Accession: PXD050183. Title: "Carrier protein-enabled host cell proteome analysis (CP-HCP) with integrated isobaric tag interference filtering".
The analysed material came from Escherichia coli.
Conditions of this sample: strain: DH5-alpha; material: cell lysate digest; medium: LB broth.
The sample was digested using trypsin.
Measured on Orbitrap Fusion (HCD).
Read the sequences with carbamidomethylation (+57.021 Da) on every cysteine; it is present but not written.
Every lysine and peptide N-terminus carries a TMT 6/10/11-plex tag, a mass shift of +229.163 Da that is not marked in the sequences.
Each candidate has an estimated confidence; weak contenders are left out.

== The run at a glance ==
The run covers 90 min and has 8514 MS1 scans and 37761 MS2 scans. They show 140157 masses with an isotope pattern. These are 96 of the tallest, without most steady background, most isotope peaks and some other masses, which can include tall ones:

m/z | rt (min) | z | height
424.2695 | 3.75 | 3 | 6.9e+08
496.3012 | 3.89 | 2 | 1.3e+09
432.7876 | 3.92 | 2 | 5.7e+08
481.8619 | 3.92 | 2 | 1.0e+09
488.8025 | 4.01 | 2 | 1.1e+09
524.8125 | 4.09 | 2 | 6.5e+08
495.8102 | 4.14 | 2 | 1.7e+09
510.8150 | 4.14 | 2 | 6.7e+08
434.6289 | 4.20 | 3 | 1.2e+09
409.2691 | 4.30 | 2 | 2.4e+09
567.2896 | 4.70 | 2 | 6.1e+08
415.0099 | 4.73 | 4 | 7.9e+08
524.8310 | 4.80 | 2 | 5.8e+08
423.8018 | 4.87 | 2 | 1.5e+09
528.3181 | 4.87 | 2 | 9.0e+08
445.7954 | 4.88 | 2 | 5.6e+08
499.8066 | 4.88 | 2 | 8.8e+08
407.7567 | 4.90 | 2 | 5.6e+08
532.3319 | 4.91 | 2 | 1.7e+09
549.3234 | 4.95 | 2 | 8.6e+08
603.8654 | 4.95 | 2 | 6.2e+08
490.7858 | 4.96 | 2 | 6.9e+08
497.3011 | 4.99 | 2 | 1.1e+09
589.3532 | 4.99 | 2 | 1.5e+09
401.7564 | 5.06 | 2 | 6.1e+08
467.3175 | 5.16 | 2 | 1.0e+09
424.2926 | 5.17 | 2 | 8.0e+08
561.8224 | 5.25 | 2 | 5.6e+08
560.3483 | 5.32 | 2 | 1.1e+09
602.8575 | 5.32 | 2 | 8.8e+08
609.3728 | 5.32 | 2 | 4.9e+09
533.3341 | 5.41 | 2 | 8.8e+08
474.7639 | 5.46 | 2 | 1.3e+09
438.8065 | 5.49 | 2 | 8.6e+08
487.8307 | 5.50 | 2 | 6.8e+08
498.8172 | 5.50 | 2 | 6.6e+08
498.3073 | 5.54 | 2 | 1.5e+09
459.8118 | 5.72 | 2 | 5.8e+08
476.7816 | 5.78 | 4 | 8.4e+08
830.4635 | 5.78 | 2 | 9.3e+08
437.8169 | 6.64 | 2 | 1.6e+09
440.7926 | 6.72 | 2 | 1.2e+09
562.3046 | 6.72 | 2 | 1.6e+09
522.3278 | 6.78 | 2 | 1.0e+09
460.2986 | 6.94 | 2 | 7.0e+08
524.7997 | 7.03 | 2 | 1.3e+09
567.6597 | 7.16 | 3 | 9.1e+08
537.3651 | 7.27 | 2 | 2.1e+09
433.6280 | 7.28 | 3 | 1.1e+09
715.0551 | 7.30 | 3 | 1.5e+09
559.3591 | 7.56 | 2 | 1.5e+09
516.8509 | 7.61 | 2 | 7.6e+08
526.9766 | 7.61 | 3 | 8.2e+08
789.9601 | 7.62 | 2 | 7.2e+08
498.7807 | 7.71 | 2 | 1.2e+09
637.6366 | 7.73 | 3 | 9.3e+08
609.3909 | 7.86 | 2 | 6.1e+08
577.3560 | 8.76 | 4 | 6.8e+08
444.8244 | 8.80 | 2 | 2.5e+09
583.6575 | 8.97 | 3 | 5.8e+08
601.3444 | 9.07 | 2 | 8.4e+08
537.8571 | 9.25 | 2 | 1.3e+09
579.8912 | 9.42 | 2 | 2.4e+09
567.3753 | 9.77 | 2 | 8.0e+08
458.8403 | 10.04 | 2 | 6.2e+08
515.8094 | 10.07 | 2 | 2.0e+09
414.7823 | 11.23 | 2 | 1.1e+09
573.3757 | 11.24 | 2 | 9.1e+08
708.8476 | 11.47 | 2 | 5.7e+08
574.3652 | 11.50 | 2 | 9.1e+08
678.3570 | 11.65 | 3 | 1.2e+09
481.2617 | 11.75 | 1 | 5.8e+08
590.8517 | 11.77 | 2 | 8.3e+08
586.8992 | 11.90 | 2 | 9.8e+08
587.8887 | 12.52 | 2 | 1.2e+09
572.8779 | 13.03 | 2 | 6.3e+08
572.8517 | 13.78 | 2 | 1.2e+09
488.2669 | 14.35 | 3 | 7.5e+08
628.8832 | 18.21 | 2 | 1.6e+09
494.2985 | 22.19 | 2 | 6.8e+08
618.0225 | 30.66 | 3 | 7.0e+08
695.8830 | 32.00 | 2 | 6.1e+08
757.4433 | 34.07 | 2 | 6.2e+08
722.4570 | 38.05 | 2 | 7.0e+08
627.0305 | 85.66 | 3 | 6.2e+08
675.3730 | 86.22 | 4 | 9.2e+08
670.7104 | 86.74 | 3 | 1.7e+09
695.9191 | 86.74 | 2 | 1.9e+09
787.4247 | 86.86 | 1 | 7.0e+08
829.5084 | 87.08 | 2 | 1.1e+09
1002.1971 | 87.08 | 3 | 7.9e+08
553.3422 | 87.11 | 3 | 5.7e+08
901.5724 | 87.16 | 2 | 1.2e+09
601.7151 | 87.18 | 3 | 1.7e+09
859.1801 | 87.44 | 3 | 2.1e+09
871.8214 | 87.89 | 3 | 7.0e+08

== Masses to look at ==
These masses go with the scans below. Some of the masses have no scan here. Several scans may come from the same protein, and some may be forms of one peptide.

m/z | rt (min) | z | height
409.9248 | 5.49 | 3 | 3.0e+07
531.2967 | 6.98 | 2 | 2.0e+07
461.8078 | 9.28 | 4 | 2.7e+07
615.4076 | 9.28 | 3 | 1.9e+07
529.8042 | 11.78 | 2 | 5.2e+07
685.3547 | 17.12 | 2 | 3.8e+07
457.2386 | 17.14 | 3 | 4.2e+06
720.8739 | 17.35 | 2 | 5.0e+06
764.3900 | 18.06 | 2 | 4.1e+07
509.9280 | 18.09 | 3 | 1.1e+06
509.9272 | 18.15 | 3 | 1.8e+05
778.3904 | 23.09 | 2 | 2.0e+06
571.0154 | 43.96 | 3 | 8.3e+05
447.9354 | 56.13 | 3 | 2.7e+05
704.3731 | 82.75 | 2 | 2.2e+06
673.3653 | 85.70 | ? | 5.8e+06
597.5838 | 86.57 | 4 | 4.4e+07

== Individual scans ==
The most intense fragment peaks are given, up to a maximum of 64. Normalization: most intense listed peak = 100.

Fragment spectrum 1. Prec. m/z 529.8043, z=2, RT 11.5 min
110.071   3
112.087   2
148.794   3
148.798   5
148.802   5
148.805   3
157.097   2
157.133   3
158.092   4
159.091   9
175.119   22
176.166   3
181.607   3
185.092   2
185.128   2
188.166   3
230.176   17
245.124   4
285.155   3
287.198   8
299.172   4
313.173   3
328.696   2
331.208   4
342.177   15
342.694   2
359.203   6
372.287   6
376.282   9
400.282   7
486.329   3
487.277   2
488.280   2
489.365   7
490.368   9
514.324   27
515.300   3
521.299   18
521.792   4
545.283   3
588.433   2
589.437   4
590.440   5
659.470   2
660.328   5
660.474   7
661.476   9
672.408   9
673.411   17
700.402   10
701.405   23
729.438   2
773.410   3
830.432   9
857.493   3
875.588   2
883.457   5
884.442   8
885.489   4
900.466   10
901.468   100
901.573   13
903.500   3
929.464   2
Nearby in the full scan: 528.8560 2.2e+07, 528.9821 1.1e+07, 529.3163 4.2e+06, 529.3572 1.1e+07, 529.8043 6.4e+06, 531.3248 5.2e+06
Fragment matches: 112.087 is imm. R-NH3, 158.092 is y1-NH3, 159.091 is imm. W, 175.119 is y1, 245.124 is y2-NH3, 342.177 is y3-NH3, 359.203 is y3, 372.287 is a2, 400.282 is b2, 486.329 is a3, 514.324 is b3, 545.283 is y4, 672.408 is a4, 700.402 is b4
Best candidate: GINWPSR
Probability: 0.85
Source protein: Glutaredoxin 2 (grxB, P0AC61)

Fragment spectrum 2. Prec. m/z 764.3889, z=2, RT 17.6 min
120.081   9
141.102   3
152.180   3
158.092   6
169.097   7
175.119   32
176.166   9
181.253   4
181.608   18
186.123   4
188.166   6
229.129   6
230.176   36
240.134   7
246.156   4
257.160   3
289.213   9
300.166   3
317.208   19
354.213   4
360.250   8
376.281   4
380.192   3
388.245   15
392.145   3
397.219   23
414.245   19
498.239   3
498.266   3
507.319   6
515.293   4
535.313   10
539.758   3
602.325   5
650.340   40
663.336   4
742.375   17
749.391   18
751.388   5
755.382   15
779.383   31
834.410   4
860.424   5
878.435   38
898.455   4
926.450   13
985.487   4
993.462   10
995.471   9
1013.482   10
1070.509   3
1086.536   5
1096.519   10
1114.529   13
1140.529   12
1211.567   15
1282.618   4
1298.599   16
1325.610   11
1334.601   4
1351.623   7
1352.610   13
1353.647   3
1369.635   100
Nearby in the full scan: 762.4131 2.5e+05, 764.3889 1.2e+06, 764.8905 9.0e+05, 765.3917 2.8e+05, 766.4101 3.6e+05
Fragment matches: 120.081 is imm. F, 141.102 is internal-PA-CO, 158.092 is y1-NH3, 169.097 is internal-PA, 175.119 is y1, 229.129 is y2-NH3, 240.134 is internal-PAA, 246.156 is y2, 300.166 is y3-NH3, 317.208 is b1, 360.250 is a2, 388.245 is b2, 392.145 is internal-FDE, 397.219 is y4-NH3, 414.245 is y4, 498.266 is y5-NH3, 507.319 is a3, 515.293 is y5, 535.313 is b3, 602.325 is y6, 650.340 is b4, 749.391 is y7, 755.382 is p-H2O++, 779.383 is b5, 860.424 is y8-H2O, 878.435 is y8, 898.455 is a6, 926.450 is b6, 985.487 is a7, 993.462 is y9, 995.471 is b7-H2O, 1013.482 is b7, 1086.536 is a8, 1096.519 is b8-H2O, 1114.529 is b8, 1140.529 is y10, 1211.567 is b9, 1282.618 is b10, 1353.647 is b11
Best candidate: SAFDEFSTPAAR
Probability: 0.99
Source protein: Glutaredoxin 2 (grxB, P0AC61)

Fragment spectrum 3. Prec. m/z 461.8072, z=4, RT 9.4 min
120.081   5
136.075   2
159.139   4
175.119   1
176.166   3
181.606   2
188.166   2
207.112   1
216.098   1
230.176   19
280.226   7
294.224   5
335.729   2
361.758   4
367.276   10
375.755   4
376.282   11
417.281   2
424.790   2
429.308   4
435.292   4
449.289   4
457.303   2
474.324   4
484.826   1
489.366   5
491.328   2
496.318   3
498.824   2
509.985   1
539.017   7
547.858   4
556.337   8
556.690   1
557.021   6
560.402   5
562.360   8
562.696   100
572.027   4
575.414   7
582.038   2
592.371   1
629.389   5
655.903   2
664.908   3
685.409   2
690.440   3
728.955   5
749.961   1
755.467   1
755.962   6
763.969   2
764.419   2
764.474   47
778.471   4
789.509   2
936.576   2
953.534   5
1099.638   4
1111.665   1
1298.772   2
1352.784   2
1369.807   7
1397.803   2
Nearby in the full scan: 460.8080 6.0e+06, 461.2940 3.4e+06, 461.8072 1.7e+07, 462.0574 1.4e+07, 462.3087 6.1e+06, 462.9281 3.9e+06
Fragment matches: 120.081 is imm. F, 136.075 is imm. Y, 294.224 is b1++, 367.276 is y2++, 375.755 is b2++, 376.282 is y1, 424.790 is y3++, 449.289 is b3++, 457.303 is p-H2O++++, 474.324 is y4++, 498.824 is b4++, 547.858 is y5++, 556.337 is b5++, 629.389 is y6++, 1111.665 is b5
Best candidate: KYFVDKK
Probability: 0.99
Source protein: Glutaredoxin 2 (grxB, P0AC61)

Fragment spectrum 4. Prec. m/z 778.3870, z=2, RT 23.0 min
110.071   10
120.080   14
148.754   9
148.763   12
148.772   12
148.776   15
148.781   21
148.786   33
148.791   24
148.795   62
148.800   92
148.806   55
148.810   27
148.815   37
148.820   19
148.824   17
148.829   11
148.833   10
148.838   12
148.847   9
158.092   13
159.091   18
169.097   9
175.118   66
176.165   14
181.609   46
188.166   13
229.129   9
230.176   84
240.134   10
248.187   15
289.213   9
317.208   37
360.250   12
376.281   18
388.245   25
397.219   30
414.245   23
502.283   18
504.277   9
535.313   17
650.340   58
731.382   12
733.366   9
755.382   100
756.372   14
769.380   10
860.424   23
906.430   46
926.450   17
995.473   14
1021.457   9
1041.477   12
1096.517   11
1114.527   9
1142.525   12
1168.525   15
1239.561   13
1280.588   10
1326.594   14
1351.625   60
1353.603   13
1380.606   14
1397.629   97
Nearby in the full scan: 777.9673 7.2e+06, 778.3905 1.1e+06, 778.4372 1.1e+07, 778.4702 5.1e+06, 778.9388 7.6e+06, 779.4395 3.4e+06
Relative to scan 2, this peptide measures about 28.00 Da heavier. Shared peaks include scan 2's b1, b2, b3, b4, b6, y1 and y4. Moved by the same mass: scan 2's b7 to 1041.477, b8 to 1142.525, b9 to 1239.561, y8 to 906.430, y9 to 1021.457.
Fragment matches: 120.080 is imm. F, 158.092 is y1-NH3, 175.118 is y1, 229.129 is y2-NH3, 240.134 is internal-PAA, 289.213 is a1, 317.208 is b1, 360.250 is a2, 388.245 is b2, 397.219 is y4-NH3, 414.245 is y4, 535.313 is b3, 650.340 is b4, 769.380 is p-H2O++, 906.430 is y8, 926.450 is b6, 1021.457 is y9, 1041.477 is b7, 1114.527 is a8, 1142.525 is b8, 1168.525 is y10, 1239.561 is b9
Best candidate: SAFDEFS[Formyl]TPAAR
Probability: 0.75
Other candidates: SAFDEFST[Formyl]PAAR (0.15)
The fragments leave the site open.
Source protein: Glutaredoxin 2 (grxB, P0AC61)

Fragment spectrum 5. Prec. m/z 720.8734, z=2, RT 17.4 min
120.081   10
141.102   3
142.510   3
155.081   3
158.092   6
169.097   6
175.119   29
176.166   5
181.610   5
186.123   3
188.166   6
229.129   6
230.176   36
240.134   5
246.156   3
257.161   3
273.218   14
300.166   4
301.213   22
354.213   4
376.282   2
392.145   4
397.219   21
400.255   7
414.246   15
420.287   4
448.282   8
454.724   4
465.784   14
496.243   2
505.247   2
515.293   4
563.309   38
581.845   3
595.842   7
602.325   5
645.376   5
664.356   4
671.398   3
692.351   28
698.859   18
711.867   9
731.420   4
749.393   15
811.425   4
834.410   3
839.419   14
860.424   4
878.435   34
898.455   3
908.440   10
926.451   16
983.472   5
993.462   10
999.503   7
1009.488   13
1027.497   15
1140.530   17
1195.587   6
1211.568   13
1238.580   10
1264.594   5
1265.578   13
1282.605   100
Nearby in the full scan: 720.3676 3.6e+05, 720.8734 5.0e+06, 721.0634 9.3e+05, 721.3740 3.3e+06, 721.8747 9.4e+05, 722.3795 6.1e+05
Against scan 2, this peptide measures about 87.03 Da lighter. Recurring here: scan 2's y2, y4, y5, y6, y7, y8, y9 and y10. Moved by the same mass: that scan's b5 to 692.351 (b4 here), b6 to 839.419 (b5 here), b7 to 926.451 (b6 here), b8 to 1027.497 (b7 here), b10 to 1195.587 (b9 here).
Fragment matches: 120.081 is imm. F, 141.102 is internal-PA-CO, 158.092 is y1-NH3, 169.097 is internal-PA, 175.119 is y1, 229.129 is y2-NH3, 240.134 is internal-PAA, 246.156 is y2, 300.166 is y3-NH3, 392.145 is internal-FDE, 397.219 is y4-NH3, 414.246 is y4, 515.293 is y5, 602.325 is y6, 692.351 is b4, 711.867 is p-H2O++, 749.393 is y7, 839.419 is b5, 860.424 is y8-H2O, 878.435 is y8, 898.455 is a6, 908.440 is b6-H2O, 926.451 is b6, 993.462 is y9, 999.503 is a7, 1009.488 is b7-H2O, 1027.497 is b7, 1140.530 is y10, 1195.587 is b9
Best candidate: AFDEFSTPAAR
Probability: 0.99
Source protein: Glutaredoxin 2 (grxB, P0AC61)

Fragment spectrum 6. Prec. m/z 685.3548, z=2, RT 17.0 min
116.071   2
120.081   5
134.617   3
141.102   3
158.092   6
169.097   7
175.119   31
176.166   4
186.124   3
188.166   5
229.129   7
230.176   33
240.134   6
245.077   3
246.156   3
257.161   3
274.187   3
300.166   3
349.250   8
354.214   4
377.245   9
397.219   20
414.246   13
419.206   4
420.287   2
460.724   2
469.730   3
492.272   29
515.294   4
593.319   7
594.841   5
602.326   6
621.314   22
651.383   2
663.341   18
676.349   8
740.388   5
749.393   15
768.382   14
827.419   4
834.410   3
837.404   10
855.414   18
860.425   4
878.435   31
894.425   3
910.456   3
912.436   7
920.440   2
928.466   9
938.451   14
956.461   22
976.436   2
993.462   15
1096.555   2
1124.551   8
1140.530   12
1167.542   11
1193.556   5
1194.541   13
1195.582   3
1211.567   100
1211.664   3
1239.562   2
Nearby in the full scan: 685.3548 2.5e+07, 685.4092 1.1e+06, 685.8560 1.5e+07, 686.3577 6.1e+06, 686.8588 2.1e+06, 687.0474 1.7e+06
Compared with scan 5, the neutral mass is about 71.04 Da lighter. The peaks in common include that scan's y1, y2, y4, y5, y6, y7, y8 and y9. Moved by the same mass: that scan's b4 to 621.314 (b3 here), b5 to 768.382 (b4 here), b6 to 855.414 (b5 here), b7 to 956.461 (b6 here), b9 to 1124.551 (b8 here).
Fragment matches: 120.081 is imm. F, 141.102 is internal-PA-CO, 158.092 is y1-NH3, 169.097 is internal-PA, 175.119 is y1, 229.129 is y2-NH3, 240.134 is internal-PAA, 245.077 is internal-DE, 246.156 is y2, 300.166 is y3-NH3, 397.219 is y4-NH3, 414.246 is y4, 515.294 is y5, 602.326 is y6, 621.314 is b3, 676.349 is p-H2O++, 749.393 is y7, 768.382 is b4, 827.419 is a5, 837.404 is b5-H2O, 855.414 is b5, 860.425 is y8-H2O, 878.435 is y8, 928.466 is a6, 938.451 is b6-H2O, 956.461 is b6, 976.436 is y9-NH3, 993.462 is y9, 1096.555 is a8, 1124.551 is b8, 1195.582 is b9
Best candidate: FDEFSTPAAR
Probability: 0.99
Source protein: Glutaredoxin 2 (grxB, P0AC61)

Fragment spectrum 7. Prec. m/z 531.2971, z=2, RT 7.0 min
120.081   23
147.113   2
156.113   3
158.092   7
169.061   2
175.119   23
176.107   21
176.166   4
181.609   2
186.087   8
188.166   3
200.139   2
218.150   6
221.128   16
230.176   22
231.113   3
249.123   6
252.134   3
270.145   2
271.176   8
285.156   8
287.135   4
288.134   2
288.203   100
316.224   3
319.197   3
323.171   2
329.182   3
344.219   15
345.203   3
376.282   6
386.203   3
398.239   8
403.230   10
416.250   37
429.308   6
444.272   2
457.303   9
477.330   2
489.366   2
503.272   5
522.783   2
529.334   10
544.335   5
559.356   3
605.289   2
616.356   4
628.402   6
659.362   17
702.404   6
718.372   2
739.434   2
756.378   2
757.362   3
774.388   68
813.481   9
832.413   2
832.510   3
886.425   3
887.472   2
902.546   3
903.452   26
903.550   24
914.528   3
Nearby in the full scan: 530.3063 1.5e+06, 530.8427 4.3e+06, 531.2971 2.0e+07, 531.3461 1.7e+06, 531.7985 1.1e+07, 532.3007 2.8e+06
Fragment matches: 158.092 is y1-NH3, 175.119 is y1, 271.176 is y2-NH3, 288.203 is y2, 316.224 is a1, 344.219 is b1, 386.203 is y3-NH3, 403.230 is y3, 429.308 is a2, 457.303 is b2, 522.783 is p-NH3++, 544.335 is b3, 605.289 is y5, 659.362 is b4, 718.372 is y6, 756.378 is b5-H2O, 757.362 is b5-NH3, 774.388 is b5, 887.472 is b6
Best candidate: NISDDLR
Probability: 0.98
Source protein: Glutaredoxin 2 (grxB, P0AC61)

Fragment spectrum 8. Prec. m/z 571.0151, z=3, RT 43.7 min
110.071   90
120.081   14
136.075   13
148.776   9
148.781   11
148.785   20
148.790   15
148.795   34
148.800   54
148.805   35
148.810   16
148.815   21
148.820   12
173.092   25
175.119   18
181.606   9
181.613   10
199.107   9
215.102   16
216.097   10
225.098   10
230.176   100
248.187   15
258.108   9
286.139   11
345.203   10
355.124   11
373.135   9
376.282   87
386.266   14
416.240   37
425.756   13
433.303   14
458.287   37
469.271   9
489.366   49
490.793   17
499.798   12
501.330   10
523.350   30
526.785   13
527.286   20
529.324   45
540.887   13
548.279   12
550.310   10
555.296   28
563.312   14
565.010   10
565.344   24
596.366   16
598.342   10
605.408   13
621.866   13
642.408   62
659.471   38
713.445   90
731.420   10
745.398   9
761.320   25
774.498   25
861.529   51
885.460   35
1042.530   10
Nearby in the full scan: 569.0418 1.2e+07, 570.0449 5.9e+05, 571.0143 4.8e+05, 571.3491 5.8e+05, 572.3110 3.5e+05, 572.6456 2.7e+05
Fragment matches: 110.071 is imm. H, 225.098 is internal-HS, 286.139 is internal-DGL, 376.282 is y1, 416.240 is b2, 425.756 is b6++, 469.271 is b7++, 489.366 is y2, 490.793 is y7-H2O++, 499.798 is y7++, 501.330 is a3, 526.785 is b8++, 529.324 is b3, 555.296 is b9++, 565.010 is p-H2O+++, 565.344 is p-NH3+++, 642.408 is b4, 659.471 is y4, 713.445 is b5, 774.498 is y5, 861.529 is y6
Best candidate: ADLLAHSDGLIK
Probability: 0.99
Source protein: Glutaredoxin 2 (grxB, P0AC61)

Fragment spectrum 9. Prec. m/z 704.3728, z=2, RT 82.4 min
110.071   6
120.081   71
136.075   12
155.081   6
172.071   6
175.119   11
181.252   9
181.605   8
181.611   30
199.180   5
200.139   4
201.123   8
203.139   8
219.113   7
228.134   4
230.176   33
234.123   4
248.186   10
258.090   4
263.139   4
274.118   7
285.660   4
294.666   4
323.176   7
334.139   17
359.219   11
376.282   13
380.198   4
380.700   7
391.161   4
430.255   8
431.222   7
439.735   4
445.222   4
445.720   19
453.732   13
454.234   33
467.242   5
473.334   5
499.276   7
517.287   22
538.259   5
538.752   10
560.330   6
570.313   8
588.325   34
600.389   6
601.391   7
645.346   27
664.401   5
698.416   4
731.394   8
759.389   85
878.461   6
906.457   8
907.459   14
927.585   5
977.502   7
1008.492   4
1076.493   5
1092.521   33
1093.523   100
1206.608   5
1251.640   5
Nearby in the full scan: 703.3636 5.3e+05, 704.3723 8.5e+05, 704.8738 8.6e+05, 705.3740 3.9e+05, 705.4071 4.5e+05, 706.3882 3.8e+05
Fragment matches: 120.081 is imm. F, 203.139 is y2, 359.219 is b1, 430.255 is b2, 499.276 is b3-H2O, 517.287 is b3, 560.330 is a4, 570.313 is b4-H2O, 588.325 is b4, 645.346 is b5, 731.394 is a6, 759.389 is b6, 878.461 is a7, 906.457 is b7, 977.502 is b8, 1092.521 is b9
Best candidate: EASAGNFADLLA
Probability: 0.99
Source protein: Glutaredoxin 2 (grxB, P0AC61)

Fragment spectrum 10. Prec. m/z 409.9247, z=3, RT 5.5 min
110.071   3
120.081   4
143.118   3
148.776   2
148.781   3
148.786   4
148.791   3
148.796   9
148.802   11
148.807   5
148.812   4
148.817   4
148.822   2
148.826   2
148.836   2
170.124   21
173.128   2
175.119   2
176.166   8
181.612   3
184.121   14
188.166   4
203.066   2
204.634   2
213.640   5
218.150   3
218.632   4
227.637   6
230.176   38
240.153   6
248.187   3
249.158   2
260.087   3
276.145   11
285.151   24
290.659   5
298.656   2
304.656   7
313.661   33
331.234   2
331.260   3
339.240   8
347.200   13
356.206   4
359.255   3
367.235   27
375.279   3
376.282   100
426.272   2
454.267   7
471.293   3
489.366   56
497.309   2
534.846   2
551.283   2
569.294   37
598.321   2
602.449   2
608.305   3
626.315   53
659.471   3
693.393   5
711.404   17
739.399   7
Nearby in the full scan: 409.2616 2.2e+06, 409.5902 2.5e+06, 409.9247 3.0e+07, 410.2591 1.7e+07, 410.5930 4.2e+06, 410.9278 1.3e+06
Compared with scan 8, this peptide measures about 483.27 Da lighter. The peaks in common include scan 8's y1, y2 and y4. Moved by the same mass, divided by the ion's charge: that scan's b6++ to 184.121 (b1++ here), b7++ to 227.637 (b2++ here), b8++ to 285.151 (b3++ here), b9++ to 313.661 (b4++ here).
Fragment matches: 110.071 is imm. H, 184.121 is b1++, 218.632 is b2-H2O++, 227.637 is b2++, 276.145 is b3-H2O++, 285.151 is b3++, 304.656 is b4-H2O++, 313.661 is b4++, 339.240 is a1, 359.255 is y1-NH3, 367.235 is b1, 376.282 is y1, 426.272 is a2, 454.267 is b2, 489.366 is y2, 551.283 is b3-H2O, 569.294 is b3, 598.321 is a4, 602.449 is y3, 608.305 is b4-H2O, 626.315 is b4, 659.471 is y4, 711.404 is a5, 739.399 is b5
Best candidate: HSDGLIK
Probability: 0.98
Source protein: Glutaredoxin 2 (grxB, P0AC61)

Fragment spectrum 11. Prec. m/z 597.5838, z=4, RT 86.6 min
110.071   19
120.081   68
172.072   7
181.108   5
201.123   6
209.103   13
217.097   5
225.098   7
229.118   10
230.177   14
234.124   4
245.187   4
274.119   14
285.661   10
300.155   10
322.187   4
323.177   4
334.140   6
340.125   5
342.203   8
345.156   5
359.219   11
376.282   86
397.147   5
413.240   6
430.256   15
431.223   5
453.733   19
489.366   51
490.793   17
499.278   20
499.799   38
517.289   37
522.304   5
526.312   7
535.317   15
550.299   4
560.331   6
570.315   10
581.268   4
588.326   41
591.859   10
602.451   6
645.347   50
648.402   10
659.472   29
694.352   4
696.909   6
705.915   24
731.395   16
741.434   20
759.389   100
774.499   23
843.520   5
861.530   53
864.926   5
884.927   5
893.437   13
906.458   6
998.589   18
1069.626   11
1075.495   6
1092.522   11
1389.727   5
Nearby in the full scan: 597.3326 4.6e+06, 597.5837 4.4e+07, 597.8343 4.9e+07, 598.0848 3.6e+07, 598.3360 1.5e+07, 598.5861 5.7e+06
Relative to scan 8, the neutral mass is about 676.28 Da heavier. The peaks in common include that scan's y1, y2, y4, y5, y6 and y7++. Moved by the same mass, divided by the ion's charge: scan 8's b2 to 1092.522 (b9 here), b5 to 1389.727 (b12 here), b8++ to 864.926 (b15++ here), b9++ to 893.437 (b16++ here).
Fragment matches: 110.071 is imm. H, 120.081 is imm. F, 172.072 is internal-GN, 181.108 is internal-AH-CO, 201.123 is internal-DL-CO, 209.103 is internal-AH, 225.098 is internal-HS, 229.118 is internal-DL, 245.187 is y2++, 300.155 is internal-ADL, 322.187 is internal-LAH, 334.140 is internal-FAD, 340.125 is internal-HSD, 342.203 is internal-DLL, 359.219 is b1, 376.282 is y1, 397.147 is internal-HSDG, 413.240 is internal-ADLL, 430.256 is b2, 489.366 is y2, 490.793 is y7-H2O++, 499.278 is b3-H2O, 499.799 is y7++, 517.289 is b3, 526.312 is y8-H2O++, 535.317 is y8++, 560.331 is a4, 570.315 is b4-H2O, 588.326 is b4, 591.859 is y9++, 602.451 is y3, 645.347 is b5, 648.402 is y10++, 659.472 is y4, 696.909 is y11-H2O++, 705.915 is y11++, 731.395 is a6, 741.434 is y12++, 759.389 is b6, 774.499 is y5, 843.520 is y6-H2O, 861.530 is y6, 864.926 is b15++, 884.927 is b16-NH3++, 893.437 is b16++, 906.458 is b7, 998.589 is y7, 1069.626 is y8, 1075.495 is b9-NH3, 1092.522 is b9, 1389.727 is b12
Best candidate: EASAGNFADLLAHSDGLIK
Probability: 0.99
Source protein: Glutaredoxin 2 (grxB, P0AC61)

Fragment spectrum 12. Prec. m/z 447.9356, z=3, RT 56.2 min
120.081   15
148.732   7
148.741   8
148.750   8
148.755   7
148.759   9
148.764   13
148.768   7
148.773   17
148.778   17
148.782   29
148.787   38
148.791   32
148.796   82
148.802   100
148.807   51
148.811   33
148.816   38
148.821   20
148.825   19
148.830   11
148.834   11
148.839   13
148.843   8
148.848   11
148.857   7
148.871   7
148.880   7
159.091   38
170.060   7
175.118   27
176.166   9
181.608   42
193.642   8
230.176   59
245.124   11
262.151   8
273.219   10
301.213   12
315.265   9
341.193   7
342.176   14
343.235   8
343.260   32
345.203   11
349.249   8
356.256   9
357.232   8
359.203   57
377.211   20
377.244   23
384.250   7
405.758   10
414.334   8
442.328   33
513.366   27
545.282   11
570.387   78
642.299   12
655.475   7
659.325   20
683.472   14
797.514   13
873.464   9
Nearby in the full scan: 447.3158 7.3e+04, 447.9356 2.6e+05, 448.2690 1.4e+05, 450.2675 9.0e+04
Relative to scan 1, this peptide measures about 283.19 Da heavier. Shared peaks include scan 1's y1, y3 and y4. Shifted by that mass: scan 1's b2 to 683.472 (b5 here), b3 to 797.514 (b6 here).
Fragment matches: 159.091 is imm. W, 175.118 is y1, 245.124 is y2-NH3, 262.151 is y2, 315.265 is a1, 341.193 is y3-H2O, 342.176 is y3-NH3, 343.260 is b1, 359.203 is y3, 414.334 is a2, 442.328 is b2, 513.366 is b3, 545.282 is y4, 570.387 is b4, 642.299 is y5-NH3, 655.475 is a5, 659.325 is y5, 683.472 is b5, 797.514 is b6
Best candidate: LVAGINWPSR
Probability: 0.99
Source protein: Glutaredoxin 2 (grxB, P0AC61)

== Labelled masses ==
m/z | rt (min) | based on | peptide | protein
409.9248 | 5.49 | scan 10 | HSDGLIK | grxB
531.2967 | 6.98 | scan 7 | NISDDLR | grxB
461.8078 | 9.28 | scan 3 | KYFVDKK | grxB
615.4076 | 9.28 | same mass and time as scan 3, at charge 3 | KYFVDKK | grxB
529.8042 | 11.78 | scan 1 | GINWPSR | grxB
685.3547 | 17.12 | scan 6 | FDEFSTPAAR | grxB
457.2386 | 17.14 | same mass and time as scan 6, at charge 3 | FDEFSTPAAR | grxB
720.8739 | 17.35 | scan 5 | AFDEFSTPAAR | grxB
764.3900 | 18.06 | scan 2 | SAFDEFSTPAAR | grxB
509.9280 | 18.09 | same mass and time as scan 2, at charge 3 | SAFDEFSTPAAR | grxB
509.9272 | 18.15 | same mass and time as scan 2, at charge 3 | SAFDEFSTPAAR | grxB
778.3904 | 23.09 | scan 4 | SAFDEFS[Formyl]TPAAR (site uncertain) | grxB
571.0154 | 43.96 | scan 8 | ADLLAHSDGLIK | grxB
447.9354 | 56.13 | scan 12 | LVAGINWPSR | grxB
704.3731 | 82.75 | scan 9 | EASAGNFADLLA | grxB
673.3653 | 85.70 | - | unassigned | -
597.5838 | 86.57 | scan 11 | EASAGNFADLLAHSDGLIK | grxB

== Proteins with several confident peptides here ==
- Scans 1, 2, 3, 4, 5, 6, 7, 8, 9, 10, 11 and 12: 11 peptides of Glutaredoxin 2 (grxB, P0AC61). These scans cover residues 108-152 and 184-193 of its 215 residues.